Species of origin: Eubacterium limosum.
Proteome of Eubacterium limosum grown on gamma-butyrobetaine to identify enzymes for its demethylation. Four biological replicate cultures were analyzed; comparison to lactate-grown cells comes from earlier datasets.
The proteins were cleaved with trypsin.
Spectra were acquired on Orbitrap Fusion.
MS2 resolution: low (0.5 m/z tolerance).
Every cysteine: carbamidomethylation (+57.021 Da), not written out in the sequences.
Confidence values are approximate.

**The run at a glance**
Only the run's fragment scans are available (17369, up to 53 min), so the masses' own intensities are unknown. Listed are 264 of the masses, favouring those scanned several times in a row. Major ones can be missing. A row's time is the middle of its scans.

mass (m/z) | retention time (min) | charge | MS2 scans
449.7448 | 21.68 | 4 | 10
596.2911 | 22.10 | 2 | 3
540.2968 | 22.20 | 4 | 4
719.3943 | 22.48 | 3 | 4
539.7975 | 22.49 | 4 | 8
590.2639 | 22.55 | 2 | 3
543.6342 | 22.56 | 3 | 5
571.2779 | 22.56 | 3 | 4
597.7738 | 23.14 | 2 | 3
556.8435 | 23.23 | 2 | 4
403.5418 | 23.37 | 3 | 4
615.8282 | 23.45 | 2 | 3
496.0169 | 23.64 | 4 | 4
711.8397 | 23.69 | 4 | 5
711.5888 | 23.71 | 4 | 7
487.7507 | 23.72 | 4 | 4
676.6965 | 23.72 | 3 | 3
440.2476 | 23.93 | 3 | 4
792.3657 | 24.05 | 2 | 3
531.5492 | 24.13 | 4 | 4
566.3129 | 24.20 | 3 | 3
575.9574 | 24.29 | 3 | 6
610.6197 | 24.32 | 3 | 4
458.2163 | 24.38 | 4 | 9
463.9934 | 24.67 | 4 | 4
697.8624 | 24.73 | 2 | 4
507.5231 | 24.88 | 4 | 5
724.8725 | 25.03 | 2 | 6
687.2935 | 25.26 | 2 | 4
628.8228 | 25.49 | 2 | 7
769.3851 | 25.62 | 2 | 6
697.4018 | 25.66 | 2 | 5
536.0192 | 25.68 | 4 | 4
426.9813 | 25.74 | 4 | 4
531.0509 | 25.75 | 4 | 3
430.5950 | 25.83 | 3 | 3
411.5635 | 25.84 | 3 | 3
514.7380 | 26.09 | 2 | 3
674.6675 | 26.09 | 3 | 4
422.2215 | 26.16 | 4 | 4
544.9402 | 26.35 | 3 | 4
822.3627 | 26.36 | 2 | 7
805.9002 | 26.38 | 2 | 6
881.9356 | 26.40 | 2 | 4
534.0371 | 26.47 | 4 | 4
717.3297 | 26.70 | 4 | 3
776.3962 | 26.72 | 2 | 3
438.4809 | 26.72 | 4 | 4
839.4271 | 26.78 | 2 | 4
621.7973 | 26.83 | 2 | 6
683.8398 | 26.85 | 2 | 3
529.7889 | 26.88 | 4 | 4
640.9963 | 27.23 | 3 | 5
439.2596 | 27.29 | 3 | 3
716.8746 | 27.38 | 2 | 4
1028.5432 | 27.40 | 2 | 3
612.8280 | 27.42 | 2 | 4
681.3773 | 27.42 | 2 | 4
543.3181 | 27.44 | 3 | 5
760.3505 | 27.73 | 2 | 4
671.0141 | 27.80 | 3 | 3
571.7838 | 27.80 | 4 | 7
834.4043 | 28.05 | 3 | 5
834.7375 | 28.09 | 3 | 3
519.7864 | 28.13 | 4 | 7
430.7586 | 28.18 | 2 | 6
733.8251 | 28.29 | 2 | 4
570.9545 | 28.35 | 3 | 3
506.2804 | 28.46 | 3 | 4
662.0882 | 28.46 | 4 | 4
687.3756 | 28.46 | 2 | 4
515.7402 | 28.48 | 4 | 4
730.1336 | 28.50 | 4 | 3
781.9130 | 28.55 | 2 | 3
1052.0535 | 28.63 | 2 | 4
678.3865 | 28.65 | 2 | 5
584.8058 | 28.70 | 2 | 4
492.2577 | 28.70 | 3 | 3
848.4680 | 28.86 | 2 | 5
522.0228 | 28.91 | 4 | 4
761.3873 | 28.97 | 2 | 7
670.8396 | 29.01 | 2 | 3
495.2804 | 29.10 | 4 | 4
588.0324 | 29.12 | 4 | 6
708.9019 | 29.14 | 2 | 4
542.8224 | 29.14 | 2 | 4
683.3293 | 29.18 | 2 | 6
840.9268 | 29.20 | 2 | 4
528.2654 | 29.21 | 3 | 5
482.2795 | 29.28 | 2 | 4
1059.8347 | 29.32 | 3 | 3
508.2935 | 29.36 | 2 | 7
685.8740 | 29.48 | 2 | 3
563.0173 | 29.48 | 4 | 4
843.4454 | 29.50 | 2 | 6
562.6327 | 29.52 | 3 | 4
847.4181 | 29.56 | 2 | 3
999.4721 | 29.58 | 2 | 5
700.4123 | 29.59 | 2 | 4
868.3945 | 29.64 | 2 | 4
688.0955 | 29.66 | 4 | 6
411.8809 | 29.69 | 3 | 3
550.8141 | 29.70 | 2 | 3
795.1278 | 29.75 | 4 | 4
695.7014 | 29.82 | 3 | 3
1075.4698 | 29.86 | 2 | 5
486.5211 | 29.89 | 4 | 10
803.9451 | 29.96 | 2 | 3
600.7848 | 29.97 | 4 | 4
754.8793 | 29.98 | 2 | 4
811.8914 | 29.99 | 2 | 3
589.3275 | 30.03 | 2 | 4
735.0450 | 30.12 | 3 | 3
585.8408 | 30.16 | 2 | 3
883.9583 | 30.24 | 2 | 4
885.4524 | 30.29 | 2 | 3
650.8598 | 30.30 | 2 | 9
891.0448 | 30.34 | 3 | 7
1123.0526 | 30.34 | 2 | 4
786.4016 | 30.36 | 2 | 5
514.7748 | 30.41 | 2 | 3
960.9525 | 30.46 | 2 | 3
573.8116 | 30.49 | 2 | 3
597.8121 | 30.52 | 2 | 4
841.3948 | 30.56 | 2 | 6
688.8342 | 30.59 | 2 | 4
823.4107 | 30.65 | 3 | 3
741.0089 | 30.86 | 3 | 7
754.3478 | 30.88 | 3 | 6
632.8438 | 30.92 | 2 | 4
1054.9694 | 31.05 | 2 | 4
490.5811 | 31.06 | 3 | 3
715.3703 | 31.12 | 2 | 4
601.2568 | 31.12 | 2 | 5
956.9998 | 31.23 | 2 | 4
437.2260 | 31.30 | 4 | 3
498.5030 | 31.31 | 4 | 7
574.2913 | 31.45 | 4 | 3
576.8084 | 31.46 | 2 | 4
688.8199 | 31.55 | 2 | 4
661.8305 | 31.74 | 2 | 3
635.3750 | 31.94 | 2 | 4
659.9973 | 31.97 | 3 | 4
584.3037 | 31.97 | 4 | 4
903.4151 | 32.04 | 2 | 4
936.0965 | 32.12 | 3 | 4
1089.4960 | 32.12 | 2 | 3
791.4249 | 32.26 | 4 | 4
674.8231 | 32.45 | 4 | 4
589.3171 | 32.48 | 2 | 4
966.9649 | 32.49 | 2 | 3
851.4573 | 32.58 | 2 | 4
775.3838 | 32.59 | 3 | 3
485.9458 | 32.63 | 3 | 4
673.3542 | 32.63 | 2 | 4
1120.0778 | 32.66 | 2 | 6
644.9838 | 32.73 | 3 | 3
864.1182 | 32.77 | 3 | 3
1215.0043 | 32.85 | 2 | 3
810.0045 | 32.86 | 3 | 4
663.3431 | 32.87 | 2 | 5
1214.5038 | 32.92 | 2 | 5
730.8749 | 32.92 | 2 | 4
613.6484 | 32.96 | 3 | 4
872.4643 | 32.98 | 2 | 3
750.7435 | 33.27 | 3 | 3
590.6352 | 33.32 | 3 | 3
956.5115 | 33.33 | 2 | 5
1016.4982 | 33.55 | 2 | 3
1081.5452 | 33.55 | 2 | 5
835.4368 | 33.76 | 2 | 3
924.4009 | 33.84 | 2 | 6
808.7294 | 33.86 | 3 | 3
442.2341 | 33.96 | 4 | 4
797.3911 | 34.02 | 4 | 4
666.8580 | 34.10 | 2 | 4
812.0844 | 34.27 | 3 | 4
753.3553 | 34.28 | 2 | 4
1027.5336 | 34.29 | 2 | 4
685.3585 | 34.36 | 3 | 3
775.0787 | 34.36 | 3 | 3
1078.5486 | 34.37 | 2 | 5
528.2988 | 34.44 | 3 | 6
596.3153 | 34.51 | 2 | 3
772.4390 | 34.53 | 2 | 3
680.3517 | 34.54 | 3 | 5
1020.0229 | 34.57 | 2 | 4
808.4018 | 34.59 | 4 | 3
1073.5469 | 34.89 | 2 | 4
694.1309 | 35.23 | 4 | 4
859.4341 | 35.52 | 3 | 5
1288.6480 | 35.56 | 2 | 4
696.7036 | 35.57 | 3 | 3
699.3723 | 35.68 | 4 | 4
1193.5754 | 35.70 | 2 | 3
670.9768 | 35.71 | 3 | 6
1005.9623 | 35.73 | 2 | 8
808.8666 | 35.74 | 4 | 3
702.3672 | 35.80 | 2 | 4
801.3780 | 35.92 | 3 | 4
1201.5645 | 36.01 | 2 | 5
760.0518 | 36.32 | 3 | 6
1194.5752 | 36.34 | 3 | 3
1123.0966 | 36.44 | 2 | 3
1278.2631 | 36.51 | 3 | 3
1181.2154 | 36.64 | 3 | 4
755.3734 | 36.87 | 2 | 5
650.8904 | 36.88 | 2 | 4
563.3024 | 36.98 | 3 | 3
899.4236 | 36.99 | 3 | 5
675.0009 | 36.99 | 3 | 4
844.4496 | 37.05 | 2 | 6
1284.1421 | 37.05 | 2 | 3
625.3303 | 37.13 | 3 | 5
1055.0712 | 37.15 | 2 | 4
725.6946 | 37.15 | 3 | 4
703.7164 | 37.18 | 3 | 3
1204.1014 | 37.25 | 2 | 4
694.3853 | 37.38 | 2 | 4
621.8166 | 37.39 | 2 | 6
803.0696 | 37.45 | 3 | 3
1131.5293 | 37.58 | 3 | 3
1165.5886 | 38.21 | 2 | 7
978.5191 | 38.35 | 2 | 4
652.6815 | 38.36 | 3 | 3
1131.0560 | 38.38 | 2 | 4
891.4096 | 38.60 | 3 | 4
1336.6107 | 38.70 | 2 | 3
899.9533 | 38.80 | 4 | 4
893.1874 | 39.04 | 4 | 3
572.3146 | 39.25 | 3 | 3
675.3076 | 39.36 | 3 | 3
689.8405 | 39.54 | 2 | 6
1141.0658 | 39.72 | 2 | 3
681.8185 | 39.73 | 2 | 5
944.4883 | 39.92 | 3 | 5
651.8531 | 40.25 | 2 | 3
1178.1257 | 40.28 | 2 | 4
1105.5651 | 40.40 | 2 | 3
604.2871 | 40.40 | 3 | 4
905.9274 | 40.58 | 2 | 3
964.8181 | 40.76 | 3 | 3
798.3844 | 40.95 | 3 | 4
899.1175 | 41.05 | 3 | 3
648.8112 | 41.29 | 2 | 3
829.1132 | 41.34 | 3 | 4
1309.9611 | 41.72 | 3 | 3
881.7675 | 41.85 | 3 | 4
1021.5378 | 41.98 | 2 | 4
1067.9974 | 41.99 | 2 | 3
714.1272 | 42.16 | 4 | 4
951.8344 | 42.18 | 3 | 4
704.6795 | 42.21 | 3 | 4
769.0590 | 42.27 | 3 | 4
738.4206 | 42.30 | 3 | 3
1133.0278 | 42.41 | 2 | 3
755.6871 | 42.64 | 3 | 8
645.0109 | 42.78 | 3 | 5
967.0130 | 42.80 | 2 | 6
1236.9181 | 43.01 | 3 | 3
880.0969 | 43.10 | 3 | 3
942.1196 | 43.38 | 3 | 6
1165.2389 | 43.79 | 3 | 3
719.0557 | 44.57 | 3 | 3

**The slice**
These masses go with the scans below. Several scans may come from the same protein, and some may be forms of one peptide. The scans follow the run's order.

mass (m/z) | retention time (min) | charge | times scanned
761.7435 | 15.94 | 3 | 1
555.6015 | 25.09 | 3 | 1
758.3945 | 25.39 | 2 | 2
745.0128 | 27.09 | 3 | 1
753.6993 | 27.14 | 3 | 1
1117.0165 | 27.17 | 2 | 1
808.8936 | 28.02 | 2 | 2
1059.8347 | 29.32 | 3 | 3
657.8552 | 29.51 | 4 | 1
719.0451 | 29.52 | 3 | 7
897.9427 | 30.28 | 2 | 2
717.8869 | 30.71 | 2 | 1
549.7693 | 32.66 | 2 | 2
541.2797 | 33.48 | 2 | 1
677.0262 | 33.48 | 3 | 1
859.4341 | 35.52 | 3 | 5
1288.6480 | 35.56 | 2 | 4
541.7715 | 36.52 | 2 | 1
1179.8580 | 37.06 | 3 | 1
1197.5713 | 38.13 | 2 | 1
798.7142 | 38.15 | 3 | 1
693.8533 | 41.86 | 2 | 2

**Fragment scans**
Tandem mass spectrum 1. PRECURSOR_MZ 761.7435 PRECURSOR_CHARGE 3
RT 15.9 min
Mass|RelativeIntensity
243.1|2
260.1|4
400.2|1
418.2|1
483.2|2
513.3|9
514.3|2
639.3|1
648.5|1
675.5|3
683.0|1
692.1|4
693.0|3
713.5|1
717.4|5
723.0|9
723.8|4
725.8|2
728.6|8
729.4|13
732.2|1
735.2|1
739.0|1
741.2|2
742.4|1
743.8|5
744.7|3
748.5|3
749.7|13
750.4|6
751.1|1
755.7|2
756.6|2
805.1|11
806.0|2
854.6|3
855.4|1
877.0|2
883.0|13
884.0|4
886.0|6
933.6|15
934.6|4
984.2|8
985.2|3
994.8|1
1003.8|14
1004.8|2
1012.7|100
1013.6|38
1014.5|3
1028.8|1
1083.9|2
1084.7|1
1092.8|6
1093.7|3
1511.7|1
Candidates:
* VCGTTGVILSAHTSLGTDPIRK	99%
Peak annotations: 513.3 (y4), 729.4 (y6), 692.1 (y13²⁺), 748.5 (y14²⁺), 805.1 (y15²⁺), 854.6 (y16²⁺), 883.0 (y17²⁺), 933.6 (y18²⁺), 984.2 (y19²⁺), 1012.7 (y20²⁺), 1092.8 (y21²⁺), 260.1 (b2), 749.7 (b15²⁺), 886.0 (b18²⁺), 1003.8 (y20-H2O²⁺), 723.0 (y21-H2O³⁺), 514.3 (y4 iso1)

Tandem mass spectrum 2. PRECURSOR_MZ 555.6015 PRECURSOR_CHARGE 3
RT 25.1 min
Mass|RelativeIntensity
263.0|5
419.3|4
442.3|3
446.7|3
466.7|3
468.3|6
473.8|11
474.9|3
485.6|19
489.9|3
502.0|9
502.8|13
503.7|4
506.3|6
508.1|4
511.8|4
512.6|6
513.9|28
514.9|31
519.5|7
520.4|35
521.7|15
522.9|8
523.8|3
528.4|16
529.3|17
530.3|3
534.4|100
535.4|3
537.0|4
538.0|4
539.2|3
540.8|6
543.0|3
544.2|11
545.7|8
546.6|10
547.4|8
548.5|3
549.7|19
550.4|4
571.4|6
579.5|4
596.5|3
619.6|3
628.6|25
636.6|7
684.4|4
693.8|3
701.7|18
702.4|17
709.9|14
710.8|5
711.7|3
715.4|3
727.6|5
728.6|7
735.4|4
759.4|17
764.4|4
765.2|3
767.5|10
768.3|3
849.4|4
Candidates:
* M(ox)DFNLSKEHQMLR	99%
Peak annotations: 419.3 (y3), 684.4 (y5), 514.9 (y8²⁺), 571.4 (y9²⁺), 628.6 (y10²⁺), 759.4 (y12²⁺), 263.0 (b2), 529.3 (y4-H2O), 549.7 (p-H2O³⁺)

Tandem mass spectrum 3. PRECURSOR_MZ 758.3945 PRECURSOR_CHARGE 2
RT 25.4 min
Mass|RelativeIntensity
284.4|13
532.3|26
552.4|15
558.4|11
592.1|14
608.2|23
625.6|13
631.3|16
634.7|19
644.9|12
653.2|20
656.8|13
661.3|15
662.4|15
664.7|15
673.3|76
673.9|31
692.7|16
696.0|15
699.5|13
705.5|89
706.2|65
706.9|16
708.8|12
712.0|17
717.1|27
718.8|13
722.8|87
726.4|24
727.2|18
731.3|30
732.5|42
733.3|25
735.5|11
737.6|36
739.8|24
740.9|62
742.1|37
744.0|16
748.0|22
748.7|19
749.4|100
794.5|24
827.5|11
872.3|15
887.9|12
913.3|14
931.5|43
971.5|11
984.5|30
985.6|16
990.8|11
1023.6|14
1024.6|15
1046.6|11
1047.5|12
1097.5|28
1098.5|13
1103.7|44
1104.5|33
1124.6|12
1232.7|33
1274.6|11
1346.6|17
Candidates:
* AVLEGDHYVLNGTK	99%
Peak annotations: 532.3 (y5), 631.3 (y6), 794.5 (y7), 931.5 (y8), 1046.6 (y9), 1103.7 (y10), 552.4 (y10²⁺), 1232.7 (y11), 673.3 (y12²⁺), 284.4 (b3), 984.5 (b9), 1097.5 (b10), 749.4 (p-H2O²⁺), 985.6 (b9 iso1), 1098.5 (b10 iso1), 1104.5 (y10 iso1)

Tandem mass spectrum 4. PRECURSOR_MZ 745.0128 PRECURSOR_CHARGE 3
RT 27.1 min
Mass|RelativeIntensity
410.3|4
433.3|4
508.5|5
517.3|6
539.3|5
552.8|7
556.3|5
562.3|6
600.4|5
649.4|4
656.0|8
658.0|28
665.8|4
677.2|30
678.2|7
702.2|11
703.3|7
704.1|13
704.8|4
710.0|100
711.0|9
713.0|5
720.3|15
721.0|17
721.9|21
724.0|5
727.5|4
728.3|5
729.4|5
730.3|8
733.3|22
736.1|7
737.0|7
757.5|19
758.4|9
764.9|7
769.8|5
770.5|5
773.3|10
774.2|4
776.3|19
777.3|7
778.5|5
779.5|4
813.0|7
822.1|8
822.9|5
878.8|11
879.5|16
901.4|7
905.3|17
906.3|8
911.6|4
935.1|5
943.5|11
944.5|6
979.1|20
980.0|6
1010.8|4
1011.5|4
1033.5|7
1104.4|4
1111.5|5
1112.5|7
Candidates:
* EFAENEAKPIAQEVDEEER	99%
Peak annotations: 433.3 (y3), 562.3 (y4), 677.2 (y5), 776.3 (y6), 905.3 (y7), 1033.5 (y8), 1104.4 (y9), 552.8 (y9²⁺), 658.0 (y11²⁺), 721.9 (y12²⁺), 757.5 (y13²⁺), 878.8 (y15²⁺), 943.5 (y16²⁺), 979.1 (y17²⁺), 720.3 (b6), 773.3 (b7-H2O), 1111.5 (b10-H2O), 656.0 (b12-H2O²⁺), 702.2 (b6-H2O or y18³⁺), 678.2 (y5 iso1), 777.3 (y6 iso1), 906.3 (y7 iso1)

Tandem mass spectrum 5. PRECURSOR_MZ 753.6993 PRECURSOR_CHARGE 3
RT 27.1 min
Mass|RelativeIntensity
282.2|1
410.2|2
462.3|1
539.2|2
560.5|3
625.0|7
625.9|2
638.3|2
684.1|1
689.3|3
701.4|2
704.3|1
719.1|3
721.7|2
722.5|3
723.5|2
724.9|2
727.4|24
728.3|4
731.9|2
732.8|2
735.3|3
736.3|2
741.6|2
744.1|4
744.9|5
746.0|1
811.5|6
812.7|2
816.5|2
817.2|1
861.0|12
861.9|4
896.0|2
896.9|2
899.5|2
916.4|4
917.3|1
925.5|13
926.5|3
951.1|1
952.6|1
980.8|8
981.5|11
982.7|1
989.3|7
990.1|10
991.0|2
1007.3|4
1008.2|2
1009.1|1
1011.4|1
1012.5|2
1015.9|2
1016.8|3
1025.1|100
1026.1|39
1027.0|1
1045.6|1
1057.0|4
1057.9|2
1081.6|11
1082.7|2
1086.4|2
Candidates:
* PIAQEVDEEERFPQETVDK	99%
Peak annotations: 560.5 (y9²⁺), 625.0 (y10²⁺), 689.3 (y11²⁺), 811.5 (y13²⁺), 861.0 (y14²⁺), 925.5 (y15²⁺), 1025.1 (y17²⁺), 1081.6 (y18²⁺), 539.2 (b5), 638.3 (b6), 722.5 (b12²⁺), 899.5 (b15²⁺), 1057.0 (b18²⁺), 701.4 (y6-H2O), 735.3 (b7-H2O)

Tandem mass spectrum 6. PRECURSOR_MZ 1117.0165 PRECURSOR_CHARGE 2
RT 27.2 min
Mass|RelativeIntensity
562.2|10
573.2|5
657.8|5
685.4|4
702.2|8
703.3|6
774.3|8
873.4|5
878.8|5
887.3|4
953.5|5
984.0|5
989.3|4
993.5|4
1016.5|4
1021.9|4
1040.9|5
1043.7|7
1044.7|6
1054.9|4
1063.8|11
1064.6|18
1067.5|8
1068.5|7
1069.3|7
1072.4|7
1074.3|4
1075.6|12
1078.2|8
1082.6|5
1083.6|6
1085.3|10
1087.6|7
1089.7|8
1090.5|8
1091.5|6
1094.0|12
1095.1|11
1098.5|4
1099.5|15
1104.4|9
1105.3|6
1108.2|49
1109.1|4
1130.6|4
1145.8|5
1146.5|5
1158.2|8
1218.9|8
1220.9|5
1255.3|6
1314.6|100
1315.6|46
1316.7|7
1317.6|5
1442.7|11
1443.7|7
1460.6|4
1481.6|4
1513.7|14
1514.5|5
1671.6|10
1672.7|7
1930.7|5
Same neutral mass as scan 4, at another charge and at about the same time. The peaks in common include scan 4's y4, y9, y11²⁺ and y15²⁺.
Candidates:
* EFAENEAKPIAQEVDEEER	90%
Peak annotations: 562.2 (y4), 1104.4 (y9), 1314.6 (y11), 657.8 (y11²⁺), 1442.7 (y12), 1513.7 (y13), 878.8 (y15²⁺), 1016.5 (b9), 1671.6 (b15), 887.3 (y7-H2O), 573.2 (b5-H2O), 702.2 (b6-H2O), 774.3 (b7-NH3), 1108.2 (p-H2O²⁺), 1105.3 (y9 iso1), 1315.6 (y11 iso1), 1443.7 (y12 iso1), 1514.5 (y13 iso1), 1672.7 (b15 iso1)

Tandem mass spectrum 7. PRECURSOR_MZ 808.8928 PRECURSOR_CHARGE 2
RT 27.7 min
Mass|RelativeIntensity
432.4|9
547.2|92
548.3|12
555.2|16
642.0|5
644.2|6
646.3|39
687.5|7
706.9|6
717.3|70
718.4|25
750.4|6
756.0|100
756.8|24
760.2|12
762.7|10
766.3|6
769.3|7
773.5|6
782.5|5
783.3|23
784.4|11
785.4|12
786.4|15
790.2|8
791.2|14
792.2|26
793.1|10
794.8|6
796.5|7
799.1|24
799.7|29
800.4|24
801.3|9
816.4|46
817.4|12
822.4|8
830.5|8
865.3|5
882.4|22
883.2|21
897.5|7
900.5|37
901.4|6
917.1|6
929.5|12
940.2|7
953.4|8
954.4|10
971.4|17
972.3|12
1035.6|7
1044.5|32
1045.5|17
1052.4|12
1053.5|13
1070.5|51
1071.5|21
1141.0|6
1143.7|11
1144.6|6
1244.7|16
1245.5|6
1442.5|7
Candidates:
* NEETVDIVAVDEQR	99%
Peak annotations: 432.4 (y3), 547.2 (y4), 646.3 (y5), 717.3 (y6), 816.4 (y7), 929.5 (y8), 1044.5 (y9), 1143.7 (y10), 1244.7 (y11), 687.5 (y12²⁺), 900.5 (b8), 971.4 (b9), 1070.5 (b10), 1442.5 (b13), 555.2 (b5-H2O), 783.3 (b7-H2O), 882.4 (b8-H2O), 953.4 (b9-H2O), 954.4 (b9-NH3), 1052.4 (b10-H2O), 1053.5 (b10-NH3), 799.7 (p-H2O²⁺), 548.3 (y4 iso1), 718.4 (y6 iso1), 784.4 (b7-H2O iso1), 817.4 (y7 iso1), 901.4 (b8 iso1), 972.3 (b9 iso1), 1045.5 (y9 iso1), 1071.5 (b10 iso1), 1144.6 (y10 iso1), 1245.5 (y11 iso1)

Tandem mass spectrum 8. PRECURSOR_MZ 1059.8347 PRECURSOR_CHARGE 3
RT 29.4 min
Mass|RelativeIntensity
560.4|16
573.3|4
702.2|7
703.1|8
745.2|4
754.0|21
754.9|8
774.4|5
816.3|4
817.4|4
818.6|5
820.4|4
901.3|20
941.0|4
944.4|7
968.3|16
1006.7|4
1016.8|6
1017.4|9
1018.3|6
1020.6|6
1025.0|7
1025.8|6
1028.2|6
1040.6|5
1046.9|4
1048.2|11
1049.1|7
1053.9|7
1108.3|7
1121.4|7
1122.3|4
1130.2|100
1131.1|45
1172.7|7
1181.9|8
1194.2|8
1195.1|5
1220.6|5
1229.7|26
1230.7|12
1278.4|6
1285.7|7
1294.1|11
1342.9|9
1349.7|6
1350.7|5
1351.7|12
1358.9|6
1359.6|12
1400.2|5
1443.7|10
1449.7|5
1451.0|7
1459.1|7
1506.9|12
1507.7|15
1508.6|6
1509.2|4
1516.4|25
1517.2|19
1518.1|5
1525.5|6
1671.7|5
Compared with scan 5, this peptide measures about 918.41 Da heavier. Shared peaks include scan 5's y9²⁺ and y17²⁺. Moved by the same mass, divided by the ion's charge: scan 5's b12²⁺ to 1181.9 (b20²⁺ here), b15²⁺ to 1358.9 (b23²⁺ here), b18²⁺ to 1516.4 (b26²⁺ here).
Candidates:
* EFAENEAKPIAQEVDEEERFPQETVDK	99%
Peak annotations: 816.3 (y7), 560.4 (y9²⁺), 1506.9 (y12), 1025.0 (y17²⁺), 1130.2 (y19²⁺), 1194.2 (y20²⁺), 1229.7 (y21²⁺), 1671.7 (b15), 1108.3 (b19²⁺), 1181.9 (b20²⁺), 1358.9 (b23²⁺), 1516.4 (b26²⁺), 1359.6 (y11-H2O), 703.1 (b6-NH3), 774.4 (b7-NH3), 754.0 (y12²⁺ or y19³⁺), 1294.1 (b22²⁺ or y22²⁺)

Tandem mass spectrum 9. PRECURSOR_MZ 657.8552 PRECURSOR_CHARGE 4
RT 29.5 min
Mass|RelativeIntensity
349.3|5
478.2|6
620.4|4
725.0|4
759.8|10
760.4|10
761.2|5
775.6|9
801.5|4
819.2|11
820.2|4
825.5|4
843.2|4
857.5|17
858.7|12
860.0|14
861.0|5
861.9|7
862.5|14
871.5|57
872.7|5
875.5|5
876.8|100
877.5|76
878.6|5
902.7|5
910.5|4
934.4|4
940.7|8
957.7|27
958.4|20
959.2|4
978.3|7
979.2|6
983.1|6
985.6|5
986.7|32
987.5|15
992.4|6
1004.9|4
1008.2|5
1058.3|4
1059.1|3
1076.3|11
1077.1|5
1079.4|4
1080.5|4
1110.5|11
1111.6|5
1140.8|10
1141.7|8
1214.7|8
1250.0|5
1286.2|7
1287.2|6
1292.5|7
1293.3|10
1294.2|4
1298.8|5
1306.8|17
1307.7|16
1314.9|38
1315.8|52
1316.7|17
Candidates: unidentified

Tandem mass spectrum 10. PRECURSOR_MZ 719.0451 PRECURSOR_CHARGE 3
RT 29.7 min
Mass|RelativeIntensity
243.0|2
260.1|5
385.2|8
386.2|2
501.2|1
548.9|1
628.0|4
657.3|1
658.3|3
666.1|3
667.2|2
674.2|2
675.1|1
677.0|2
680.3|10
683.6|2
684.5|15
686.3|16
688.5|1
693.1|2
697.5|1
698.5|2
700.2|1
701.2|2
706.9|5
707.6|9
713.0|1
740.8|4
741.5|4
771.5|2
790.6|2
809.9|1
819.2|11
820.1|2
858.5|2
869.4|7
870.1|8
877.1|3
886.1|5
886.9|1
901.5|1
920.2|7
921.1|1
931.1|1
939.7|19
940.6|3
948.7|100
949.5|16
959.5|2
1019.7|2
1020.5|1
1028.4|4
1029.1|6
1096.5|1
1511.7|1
Relative to scan 1, the neutral mass is about 128.10 Da lighter. Shared peaks include scan 1's b2 and b18²⁺. Moved by the same mass, divided by the ion's charge: that scan's y4 to 385.2 (y3 here), y13²⁺ to 628.0 (y12²⁺ here), y14²⁺ to 684.5 (y13²⁺ here), y16²⁺ to 790.6 (y15²⁺ here), y17²⁺ to 819.2 (y16²⁺ here).
Candidates:
* VCGTTGVILSAHTSLGTDPIR	99%
Peak annotations: 385.2 (y3), 658.3 (y6), 858.5 (y8), 628.0 (y12²⁺), 684.5 (y13²⁺), 790.6 (y15²⁺), 819.2 (y16²⁺), 869.4 (y17²⁺), 920.2 (y18²⁺), 948.7 (y19²⁺), 1028.4 (y20²⁺), 686.3 (y20³⁺), 260.1 (b2), 693.1 (b14²⁺), 886.1 (b18²⁺), 939.7 (y19-H2O²⁺), 1019.7 (y20-H2O²⁺), 877.1 (b18-H2O²⁺), 680.3 (y20-H2O³⁺ or y20-NH3³⁺), 386.2 (y3 iso1)

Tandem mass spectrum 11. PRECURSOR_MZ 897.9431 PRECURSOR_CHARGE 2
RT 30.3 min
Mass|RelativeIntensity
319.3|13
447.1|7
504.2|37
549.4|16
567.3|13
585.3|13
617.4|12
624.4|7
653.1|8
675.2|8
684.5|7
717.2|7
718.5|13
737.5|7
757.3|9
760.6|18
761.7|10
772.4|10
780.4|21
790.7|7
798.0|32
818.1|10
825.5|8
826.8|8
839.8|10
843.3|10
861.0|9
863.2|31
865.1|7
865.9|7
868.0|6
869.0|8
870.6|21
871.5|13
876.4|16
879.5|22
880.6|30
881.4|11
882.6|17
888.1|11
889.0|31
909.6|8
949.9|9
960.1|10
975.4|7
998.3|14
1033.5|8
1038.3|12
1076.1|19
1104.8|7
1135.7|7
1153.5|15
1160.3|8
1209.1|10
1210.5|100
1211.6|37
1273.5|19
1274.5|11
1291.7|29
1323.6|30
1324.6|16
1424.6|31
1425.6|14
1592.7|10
Candidates:
* TVGLTIGDEEYIGQDGK	99%
Peak annotations: 319.3 (y3), 447.1 (y4), 504.2 (y5), 617.4 (y6), 780.4 (y7), 1038.3 (y9), 1153.5 (y10), 1210.5 (y11), 1323.6 (y12), 1424.6 (y13), 798.0 (y15²⁺), 585.3 (b6), 757.3 (b8), 1291.7 (b12), 567.3 (b6-H2O), 624.4 (b7-H2O), 1273.5 (b12-H2O), 889.0 (p-H2O²⁺), 1211.6 (y11 iso1), 1274.5 (b12-H2O iso1), 1324.6 (y12 iso1), 1425.6 (y13 iso1)

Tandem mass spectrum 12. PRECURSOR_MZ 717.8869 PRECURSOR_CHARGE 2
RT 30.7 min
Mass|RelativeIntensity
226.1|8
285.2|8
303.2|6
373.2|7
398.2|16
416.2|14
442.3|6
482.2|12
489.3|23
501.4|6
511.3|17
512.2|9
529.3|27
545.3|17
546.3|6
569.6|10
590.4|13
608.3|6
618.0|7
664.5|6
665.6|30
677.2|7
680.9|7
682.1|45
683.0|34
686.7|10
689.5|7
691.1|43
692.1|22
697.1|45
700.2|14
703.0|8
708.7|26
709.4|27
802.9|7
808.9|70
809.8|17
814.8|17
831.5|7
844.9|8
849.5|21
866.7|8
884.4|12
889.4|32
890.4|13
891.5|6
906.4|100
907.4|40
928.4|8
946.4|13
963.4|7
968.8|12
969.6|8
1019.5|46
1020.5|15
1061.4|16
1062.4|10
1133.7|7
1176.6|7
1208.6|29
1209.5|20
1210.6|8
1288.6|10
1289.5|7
Candidates:
* SNTLIGCVTTQLK	99%
Peak annotations: 489.3 (y4), 590.4 (y5), 689.5 (y6), 849.5 (y7), 906.4 (y8), 1019.5 (y9), 303.2 (b3), 416.2 (b4), 529.3 (b5), 946.4 (b9), 1288.6 (b12), 831.5 (y7-H2O), 889.4 (y8-NH3), 608.3 (y11-H2O²⁺), 285.2 (b3-H2O), 398.2 (b4-H2O), 511.3 (b5-H2O), 928.4 (b9-H2O), 708.7 (p-H2O²⁺), 890.4 (y8-NH3 iso1), 907.4 (y8 iso1), 1020.5 (y9 iso1), 1289.5 (b12 iso1)

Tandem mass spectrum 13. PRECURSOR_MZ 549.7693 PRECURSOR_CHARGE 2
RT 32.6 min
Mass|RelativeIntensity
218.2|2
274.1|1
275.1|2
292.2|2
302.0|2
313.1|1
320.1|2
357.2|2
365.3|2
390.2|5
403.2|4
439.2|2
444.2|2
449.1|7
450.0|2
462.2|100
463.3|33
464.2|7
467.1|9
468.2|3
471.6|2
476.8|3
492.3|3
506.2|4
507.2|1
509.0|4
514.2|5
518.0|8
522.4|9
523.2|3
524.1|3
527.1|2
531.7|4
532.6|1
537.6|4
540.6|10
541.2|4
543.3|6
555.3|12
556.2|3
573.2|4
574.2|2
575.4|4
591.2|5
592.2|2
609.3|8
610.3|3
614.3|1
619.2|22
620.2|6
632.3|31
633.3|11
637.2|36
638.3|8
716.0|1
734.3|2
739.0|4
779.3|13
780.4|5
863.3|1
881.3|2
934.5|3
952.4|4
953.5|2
Candidates:
* N(deam)GFM(ox)GIPFAK	98%
Peak annotations: 218.2 (y2), 365.3 (y3), 462.2 (y4), 575.4 (y5), 632.3 (y6), 779.3 (y7), 390.2 (y7²⁺), 492.3 (y9²⁺), 320.1 (b3), 467.1 (b4), 524.1 (b5), 637.2 (b6), 734.3 (b7), 881.3 (b8), 952.4 (b9), 302.0 (b3-H2O), 449.1 (b4-H2O), 506.2 (b5-H2O), 619.2 (b6-H2O), 863.3 (b8-H2O), 934.5 (b9-H2O), 609.3 (a6), 540.6 (p-H2O²⁺), 463.3 (y4 iso1), 468.2 (b4 iso1), 633.3 (y6 iso1), 638.3 (b6 iso1), 780.4 (y7 iso1), 953.5 (b9 iso1)

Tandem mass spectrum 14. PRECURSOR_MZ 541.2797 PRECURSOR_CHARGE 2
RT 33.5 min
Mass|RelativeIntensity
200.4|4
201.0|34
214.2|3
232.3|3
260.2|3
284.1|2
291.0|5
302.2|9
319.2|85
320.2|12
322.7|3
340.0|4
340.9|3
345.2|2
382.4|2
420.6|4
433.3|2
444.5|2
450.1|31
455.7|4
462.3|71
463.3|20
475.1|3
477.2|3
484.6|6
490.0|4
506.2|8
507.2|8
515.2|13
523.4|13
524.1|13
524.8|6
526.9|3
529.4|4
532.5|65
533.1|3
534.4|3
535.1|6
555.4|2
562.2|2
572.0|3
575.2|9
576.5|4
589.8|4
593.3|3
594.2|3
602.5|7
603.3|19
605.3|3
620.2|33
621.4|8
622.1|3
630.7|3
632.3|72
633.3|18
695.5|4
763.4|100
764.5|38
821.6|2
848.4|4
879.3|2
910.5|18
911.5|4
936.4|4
Compared with scan 13, the neutral mass is about 16.98 Da lighter. Shared peaks include scan 13's y4, y5 and y6. Shifted by that mass: that scan's b4 to 450.1, b6 to 620.2.
Candidates:
* NGFMGIPFAK	99%
Peak annotations: 462.3 (y4), 575.2 (y5), 632.3 (y6), 763.4 (y7), 910.5 (y8), 319.2 (b3), 450.1 (b4), 620.2 (b6), 201.0 (y2-NH3), 302.2 (b3-NH3), 433.3 (b4-NH3), 490.0 (b5-NH3), 603.3 (b6-NH3), 291.0 (a3), 532.5 (p-H2O²⁺), 463.3 (y4 iso1), 633.3 (y6 iso1), 764.5 (y7 iso1), 911.5 (y8 iso1)

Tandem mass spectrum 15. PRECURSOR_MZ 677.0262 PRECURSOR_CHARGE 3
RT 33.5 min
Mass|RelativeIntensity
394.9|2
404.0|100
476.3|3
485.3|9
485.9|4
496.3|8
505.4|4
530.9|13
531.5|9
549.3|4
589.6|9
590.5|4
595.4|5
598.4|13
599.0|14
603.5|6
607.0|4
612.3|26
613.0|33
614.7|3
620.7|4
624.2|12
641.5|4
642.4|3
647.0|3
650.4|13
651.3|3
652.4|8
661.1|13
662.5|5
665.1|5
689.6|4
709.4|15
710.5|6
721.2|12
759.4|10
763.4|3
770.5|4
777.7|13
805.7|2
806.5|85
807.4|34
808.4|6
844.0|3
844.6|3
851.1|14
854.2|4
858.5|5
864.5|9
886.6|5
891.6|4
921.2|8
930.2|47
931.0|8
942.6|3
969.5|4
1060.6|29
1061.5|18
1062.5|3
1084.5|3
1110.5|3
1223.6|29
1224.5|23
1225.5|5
Candidates:
* GISAFIVEKDYPGFSIGTK	99%
Peak annotations: 505.4 (y5), 652.4 (y6), 709.4 (y7), 806.5 (y8), 404.0 (y8²⁺), 969.5 (y9), 485.3 (y9²⁺), 1084.5 (y10), 607.0 (y11²⁺), 721.2 (y13²⁺), 777.7 (y14²⁺), 851.1 (y15²⁺), 886.6 (y16²⁺), 930.2 (y17²⁺), 476.3 (b5), 589.6 (b6), 1060.6 (b10), 530.9 (b10²⁺), 1223.6 (b11), 612.3 (b11²⁺), 661.1 (b12²⁺), 689.6 (b13²⁺), 891.6 (b17²⁺), 590.5 (b6 iso1), 710.5 (y7 iso1), 807.4 (y8 iso1), 1061.5 (b10 iso1), 1224.5 (b11 iso1)

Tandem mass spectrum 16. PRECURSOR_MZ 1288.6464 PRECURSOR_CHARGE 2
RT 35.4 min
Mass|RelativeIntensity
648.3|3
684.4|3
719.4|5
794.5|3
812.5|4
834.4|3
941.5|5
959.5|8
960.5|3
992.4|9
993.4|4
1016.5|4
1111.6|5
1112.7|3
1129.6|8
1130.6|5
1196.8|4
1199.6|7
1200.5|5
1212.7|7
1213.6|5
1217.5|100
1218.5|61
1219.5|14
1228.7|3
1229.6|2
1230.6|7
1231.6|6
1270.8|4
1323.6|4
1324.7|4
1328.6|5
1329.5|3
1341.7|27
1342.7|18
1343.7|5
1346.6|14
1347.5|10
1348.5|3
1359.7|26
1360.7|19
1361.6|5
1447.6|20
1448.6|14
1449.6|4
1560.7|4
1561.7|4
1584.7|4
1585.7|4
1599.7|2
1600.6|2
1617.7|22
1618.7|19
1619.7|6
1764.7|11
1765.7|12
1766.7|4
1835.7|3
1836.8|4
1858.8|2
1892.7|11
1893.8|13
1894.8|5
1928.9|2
Candidates:
* LASGELLGAFGLTEPGAGTDASGQQTK	99%
Peak annotations: 648.3 (y6), 719.4 (y7), 834.4 (y8), 992.4 (y10), 1217.5 (y13), 1346.6 (y14), 1447.6 (y15), 1560.7 (y16), 1617.7 (y17), 1764.7 (y18), 1835.7 (y19), 1892.7 (y20), 684.4 (b7), 812.5 (b9), 959.5 (b10), 1016.5 (b11), 1129.6 (b12), 1230.6 (b13), 1359.7 (b14), 1584.7 (b17), 1928.9 (b21), 1199.6 (y13-H2O), 1328.6 (y14-H2O), 1599.7 (y17-H2O), 794.5 (b9-H2O), 941.5 (b10-H2O), 1111.6 (b12-H2O), 1212.7 (b13-H2O), 1341.7 (b14-H2O), 960.5 (b10 iso1), 993.4 (y10 iso1), 1112.7 (b12-H2O iso1), 1130.6 (b12 iso1), 1218.5 (y13 iso1), 1231.6 (b13 iso1), 1342.7 (b14-H2O iso1), 1347.5 (y14 iso1), 1360.7 (b14 iso1), 1448.6 (y15 iso1), 1561.7 (y16 iso1), 1585.7 (b17 iso1), 1618.7 (y17 iso1), 1765.7 (y18 iso1), 1836.8 (y19 iso1), 1893.8 (y20 iso1)

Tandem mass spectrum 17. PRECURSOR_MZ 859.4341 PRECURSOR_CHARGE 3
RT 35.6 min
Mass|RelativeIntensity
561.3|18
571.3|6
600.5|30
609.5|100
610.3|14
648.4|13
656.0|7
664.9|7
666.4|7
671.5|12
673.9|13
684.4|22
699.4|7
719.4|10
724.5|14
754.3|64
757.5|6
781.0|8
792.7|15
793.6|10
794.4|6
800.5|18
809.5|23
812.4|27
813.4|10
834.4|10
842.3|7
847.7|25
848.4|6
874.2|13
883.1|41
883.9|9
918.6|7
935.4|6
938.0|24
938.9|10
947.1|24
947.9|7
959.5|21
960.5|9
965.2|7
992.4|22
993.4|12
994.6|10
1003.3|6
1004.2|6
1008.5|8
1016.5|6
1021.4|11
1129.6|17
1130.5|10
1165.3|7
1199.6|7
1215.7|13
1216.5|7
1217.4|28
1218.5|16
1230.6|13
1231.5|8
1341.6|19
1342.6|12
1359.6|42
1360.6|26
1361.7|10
Same neutral mass as scan 16, in a different charge state and at about the same time. Recurring here: scan 16's b12, b13, b14, y6, y7, y8, y10 and y13.
Candidates:
* LASGELLGAFGLTEPGAGTDASGQQTK	99%
Peak annotations: 561.3 (y5), 648.4 (y6), 719.4 (y7), 834.4 (y8), 935.4 (y9), 992.4 (y10), 1217.4 (y13), 609.5 (y13²⁺), 673.9 (y14²⁺), 724.5 (y15²⁺), 781.0 (y16²⁺), 809.5 (y17²⁺), 883.1 (y18²⁺), 918.6 (y19²⁺), 947.1 (y20²⁺), 571.3 (b6), 684.4 (b7), 812.4 (b9), 959.5 (b10), 1016.5 (b11), 1129.6 (b12), 1230.6 (b13), 1359.6 (b14), 757.5 (b16²⁺), 1008.5 (b22²⁺), 1215.7 (b26²⁺), 1199.6 (y13-H2O), 664.9 (y14-H2O²⁺), 800.5 (y17-H2O²⁺), 938.0 (y20-H2O²⁺), 666.4 (b7-H2O), 1341.6 (b14-H2O), 671.5 (b14-H2O²⁺), 813.4 (b9 iso1), 960.5 (b10 iso1), 993.4 (y10 iso1), 1130.5 (b12 iso1), 1218.5 (y13 iso1), 1231.5 (b13 iso1), 1342.6 (b14-H2O iso1), 1360.6 (b14 iso1)

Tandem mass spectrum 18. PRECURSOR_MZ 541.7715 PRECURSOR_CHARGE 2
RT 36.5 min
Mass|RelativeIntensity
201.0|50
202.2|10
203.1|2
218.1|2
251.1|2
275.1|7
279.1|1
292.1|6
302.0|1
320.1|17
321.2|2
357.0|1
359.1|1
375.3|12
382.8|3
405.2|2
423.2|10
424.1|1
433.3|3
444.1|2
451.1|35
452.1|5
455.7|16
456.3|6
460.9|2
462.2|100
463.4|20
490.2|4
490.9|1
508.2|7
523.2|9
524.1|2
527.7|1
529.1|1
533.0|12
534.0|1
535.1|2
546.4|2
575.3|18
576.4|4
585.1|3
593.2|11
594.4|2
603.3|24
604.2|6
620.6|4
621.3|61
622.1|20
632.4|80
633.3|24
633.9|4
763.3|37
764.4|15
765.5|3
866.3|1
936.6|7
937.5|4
Against scan 14, the neutral mass is about 0.98 Da heavier. The peaks in common include that scan's y4, y5, y6 and y7.
Candidates:
* N(deam)GFMGIPFAK	98%
Peak annotations: 218.1 (y2), 462.2 (y4), 575.3 (y5), 632.4 (y6), 763.3 (y7), 455.7 (y8²⁺), 320.1 (b3), 451.1 (b4), 508.2 (b5), 621.3 (b6), 490.2 (b5-H2O), 603.3 (b6-H2O), 292.1 (a3), 423.2 (a4), 593.2 (a6), 533.0 (p-H2O²⁺), 452.1 (b4 iso1), 463.4 (y4 iso1), 576.4 (y5 iso1), 622.1 (b6 iso1), 633.3 (y6 iso1), 764.4 (y7 iso1)

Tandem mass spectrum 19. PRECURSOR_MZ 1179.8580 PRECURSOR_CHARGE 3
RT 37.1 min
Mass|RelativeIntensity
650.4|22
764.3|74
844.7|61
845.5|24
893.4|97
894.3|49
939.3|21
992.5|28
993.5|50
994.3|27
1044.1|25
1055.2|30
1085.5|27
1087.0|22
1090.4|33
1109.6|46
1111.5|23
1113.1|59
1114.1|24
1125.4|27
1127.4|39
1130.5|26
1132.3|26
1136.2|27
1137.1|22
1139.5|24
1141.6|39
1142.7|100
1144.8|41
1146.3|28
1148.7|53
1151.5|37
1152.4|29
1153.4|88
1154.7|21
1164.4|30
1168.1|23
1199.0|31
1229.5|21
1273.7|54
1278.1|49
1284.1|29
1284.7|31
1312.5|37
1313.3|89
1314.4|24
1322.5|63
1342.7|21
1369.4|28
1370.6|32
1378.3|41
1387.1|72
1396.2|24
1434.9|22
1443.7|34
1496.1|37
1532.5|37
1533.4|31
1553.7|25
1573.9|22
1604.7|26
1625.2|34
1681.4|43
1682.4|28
Candidates:
* IFLGDCLYSN(deam)KPYTMEAYDDFVENCSDIR as its M+1 isotope	65%
* IFLGDCLYSNKPYTMEAYDDFVENCSDIR as its M+2 isotope	25%
Peak annotations, taking the likeliest candidate: 650.4 (y5), 764.3 (y6), 893.4 (y7), 992.5 (y8), 1139.5 (y9), 1369.4 (y11), 1532.5 (y12), 1113.1 (y18²⁺), 1278.1 (y21²⁺), 1496.1 (y24²⁺), 1553.7 (y25²⁺), 1312.5 (b11), 1322.5 (b22²⁺), 1387.1 (b23²⁺), 1625.2 (b27²⁺), 1168.1 (y19-H2O²⁺), 894.3 (y7 iso1), 1533.4 (y12 iso1)

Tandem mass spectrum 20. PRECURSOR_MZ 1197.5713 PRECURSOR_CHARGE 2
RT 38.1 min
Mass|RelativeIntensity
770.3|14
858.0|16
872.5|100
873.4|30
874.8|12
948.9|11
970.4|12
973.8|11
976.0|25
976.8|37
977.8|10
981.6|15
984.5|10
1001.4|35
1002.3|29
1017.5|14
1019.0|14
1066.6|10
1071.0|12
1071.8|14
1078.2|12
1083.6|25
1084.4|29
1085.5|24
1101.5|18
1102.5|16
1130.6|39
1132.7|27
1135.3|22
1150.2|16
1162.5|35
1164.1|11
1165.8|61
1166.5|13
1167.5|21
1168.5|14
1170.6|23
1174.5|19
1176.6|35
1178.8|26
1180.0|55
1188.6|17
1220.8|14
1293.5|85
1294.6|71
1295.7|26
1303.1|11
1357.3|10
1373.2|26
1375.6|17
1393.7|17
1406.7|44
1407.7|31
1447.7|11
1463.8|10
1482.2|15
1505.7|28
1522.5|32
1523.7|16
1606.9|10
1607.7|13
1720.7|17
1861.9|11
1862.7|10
Candidates:
* EDMLGQNSLLYEEPMNLIER	90%
Peak annotations: 872.5 (y7), 1001.4 (y8), 1130.6 (y9), 1293.5 (y10), 1406.7 (y11), 1606.9 (y13), 1720.7 (y14), 1101.5 (b10), 1393.7 (b12), 1522.5 (b13), 984.5 (y8-NH3), 770.3 (b7-H2O), 970.4 (b9-H2O), 1083.6 (b10-H2O), 1084.4 (b10-NH3), 1375.6 (b12-H2O), 1505.7 (b13-NH3), 1188.6 (p-H2O²⁺), 873.4 (y7 iso1), 1085.5 (b10-NH3 iso1), 1102.5 (b10 iso1), 1294.6 (y10 iso1), 1407.7 (y11 iso1), 1523.7 (b13 iso1)

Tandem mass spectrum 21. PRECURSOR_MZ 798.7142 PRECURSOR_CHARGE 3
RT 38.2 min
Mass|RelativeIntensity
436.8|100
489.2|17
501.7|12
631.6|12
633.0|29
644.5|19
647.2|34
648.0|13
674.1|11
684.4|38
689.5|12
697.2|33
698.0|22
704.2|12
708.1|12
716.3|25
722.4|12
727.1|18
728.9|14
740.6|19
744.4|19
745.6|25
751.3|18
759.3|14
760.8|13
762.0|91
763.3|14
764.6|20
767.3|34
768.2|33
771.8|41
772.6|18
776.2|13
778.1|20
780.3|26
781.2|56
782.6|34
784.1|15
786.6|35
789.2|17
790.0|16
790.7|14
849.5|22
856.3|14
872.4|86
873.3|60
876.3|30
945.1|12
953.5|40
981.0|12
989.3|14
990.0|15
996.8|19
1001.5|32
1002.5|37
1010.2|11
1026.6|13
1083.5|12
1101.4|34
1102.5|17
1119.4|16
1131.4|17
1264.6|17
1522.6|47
The same neutral mass as scan 20, at another charge and at about the same time. The peaks in common include scan 20's b10, b13, y7 and y8.
Candidates:
* EDMLGQNSLLYEEPMNLIER	99%
Peak annotations: 644.5 (y5), 872.4 (y7), 436.8 (y7²⁺), 1001.5 (y8), 647.2 (y10²⁺), 704.2 (y11²⁺), 760.8 (y12²⁺), 953.5 (y16²⁺), 1010.2 (y17²⁺), 489.2 (b4), 674.1 (b6), 1101.4 (b10), 1264.6 (b11), 633.0 (b11²⁺), 697.2 (b12²⁺), 1522.6 (b13), 762.0 (b13²⁺), 876.3 (b15²⁺), 989.3 (b17²⁺), 1083.5 (b10-H2O), 873.3 (y7 iso1), 1102.5 (b10 iso1)

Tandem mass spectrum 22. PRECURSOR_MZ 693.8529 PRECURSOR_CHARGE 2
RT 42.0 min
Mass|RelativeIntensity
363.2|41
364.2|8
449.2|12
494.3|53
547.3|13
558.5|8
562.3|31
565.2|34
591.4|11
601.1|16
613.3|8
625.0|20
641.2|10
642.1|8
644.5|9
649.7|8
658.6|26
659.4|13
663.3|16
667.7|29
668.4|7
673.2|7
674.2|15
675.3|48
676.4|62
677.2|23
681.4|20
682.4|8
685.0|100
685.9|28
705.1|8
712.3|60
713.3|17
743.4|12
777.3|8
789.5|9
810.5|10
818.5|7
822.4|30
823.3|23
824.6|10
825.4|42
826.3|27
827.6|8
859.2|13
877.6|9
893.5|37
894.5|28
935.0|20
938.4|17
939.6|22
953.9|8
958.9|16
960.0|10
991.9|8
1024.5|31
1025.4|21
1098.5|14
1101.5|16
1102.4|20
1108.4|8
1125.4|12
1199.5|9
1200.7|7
Candidates:
* ADVYIIFAMTDK	99%
Peak annotations: 363.2 (y3), 494.3 (y4), 565.2 (y5), 712.3 (y6), 825.4 (y7), 938.4 (y8), 1101.5 (y9), 601.1 (y10²⁺), 658.6 (y11²⁺), 449.2 (b4), 562.3 (b5), 675.3 (b6), 822.4 (b7), 893.5 (b8), 1024.5 (b9), 1125.4 (b10), 685.0 (p-H2O²⁺), 364.2 (y3 iso1), 713.3 (y6 iso1), 826.3 (y7 iso1), 1025.4 (b9 iso1)

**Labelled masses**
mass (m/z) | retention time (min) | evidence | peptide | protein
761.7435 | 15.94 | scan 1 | VCGTTGVILSAHTSLGTDPIRK | Acyl-CoA dehydrogenase (A0AAC9W1U1)
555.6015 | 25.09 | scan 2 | M(ox)DFNLSKEHQMLR | Acyl-CoA dehydrogenase (A0AAC9W1U1)
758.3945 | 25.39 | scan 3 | AVLEGDHYVLNGTK | Acyl-CoA dehydrogenase (A0AAC9W1U1)
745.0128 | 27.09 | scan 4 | EFAENEAKPIAQEVDEEER | Acyl-CoA dehydrogenase (A0AAC9W1U1)
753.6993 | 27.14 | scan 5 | PIAQEVDEEERFPQETVDK | Acyl-CoA dehydrogenase (A0AAC9W1U1)
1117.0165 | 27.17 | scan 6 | EFAENEAKPIAQEVDEEER | Acyl-CoA dehydrogenase (A0AAC9W1U1)
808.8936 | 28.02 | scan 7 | NEETVDIVAVDEQR | ATP-binding protein (A0ABT5UKL0)
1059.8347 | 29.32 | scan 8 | EFAENEAKPIAQEVDEEERFPQETVDK | Acyl-CoA dehydrogenase (A0AAC9W1U1)
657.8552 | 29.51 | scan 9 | unknown | -
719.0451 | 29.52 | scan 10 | VCGTTGVILSAHTSLGTDPIR | Acyl-CoA dehydrogenase (A0AAC9W1U1)
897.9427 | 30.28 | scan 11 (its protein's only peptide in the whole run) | TVGLTIGDEEYIGQDGK | DUF669 domain-containing protein (A0AAC9QQB0) (rests on one peptide)
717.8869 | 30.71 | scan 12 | SNTLIGCVTTQLK | ATP-binding protein (A0ABT5UKL0)
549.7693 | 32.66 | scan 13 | N(deam)GFM(ox)GIPFAK | Acyl-CoA dehydrogenase (A0AAC9W1U1)
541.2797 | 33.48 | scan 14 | NGFMGIPFAK | Acyl-CoA dehydrogenase (A0AAC9W1U1)
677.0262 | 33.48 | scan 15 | GISAFIVEKDYPGFSIGTK | Acyl-CoA dehydrogenase (A0AAC9W1U1)
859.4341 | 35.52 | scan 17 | LASGELLGAFGLTEPGAGTDASGQQTK | Acyl-CoA dehydrogenase (A0AAC9W1U1)
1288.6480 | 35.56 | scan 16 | LASGELLGAFGLTEPGAGTDASGQQTK | Acyl-CoA dehydrogenase (A0AAC9W1U1)
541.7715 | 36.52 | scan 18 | N(deam)GFMGIPFAK | Acyl-CoA dehydrogenase (A0AAC9W1U1)
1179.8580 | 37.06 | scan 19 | IFLGDCLYSN(deam)KPYTMEAYDDFVENCSDIR as its M+1 isotope (uncertain) | ATP-binding protein (A0ABT5UKL0)
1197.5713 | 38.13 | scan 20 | EDMLGQNSLLYEEPMNLIER | ATP-binding protein (A0ABT5UKL0)
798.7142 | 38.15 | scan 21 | EDMLGQNSLLYEEPMNLIER | ATP-binding protein (A0ABT5UKL0)
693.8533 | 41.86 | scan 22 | ADVYIIFAMTDK | Acyl-CoA dehydrogenase (A0AAC9W1U1)

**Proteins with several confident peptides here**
- Scans 1, 2, 3, 4, 5, 6, 8, 10, 13, 14, 15, 16, 17, 18 and 22: 11 peptides of Acyl-CoA dehydrogenase (B2M23_01180, A0AAC9W1U1). These scans cover residues 1-13, 18-44, 48-57, 79-100, 114-154, 163-174 and 180-198 of its 379 residues.
- Scans 7, 12, 19, 20 and 21: 4 peptides of ATP-binding protein (PTZ04_01890, A0ABT5UKL0). These scans cover residues 155-167, 220-239, 384-397 and 400-428 of its 474 residues.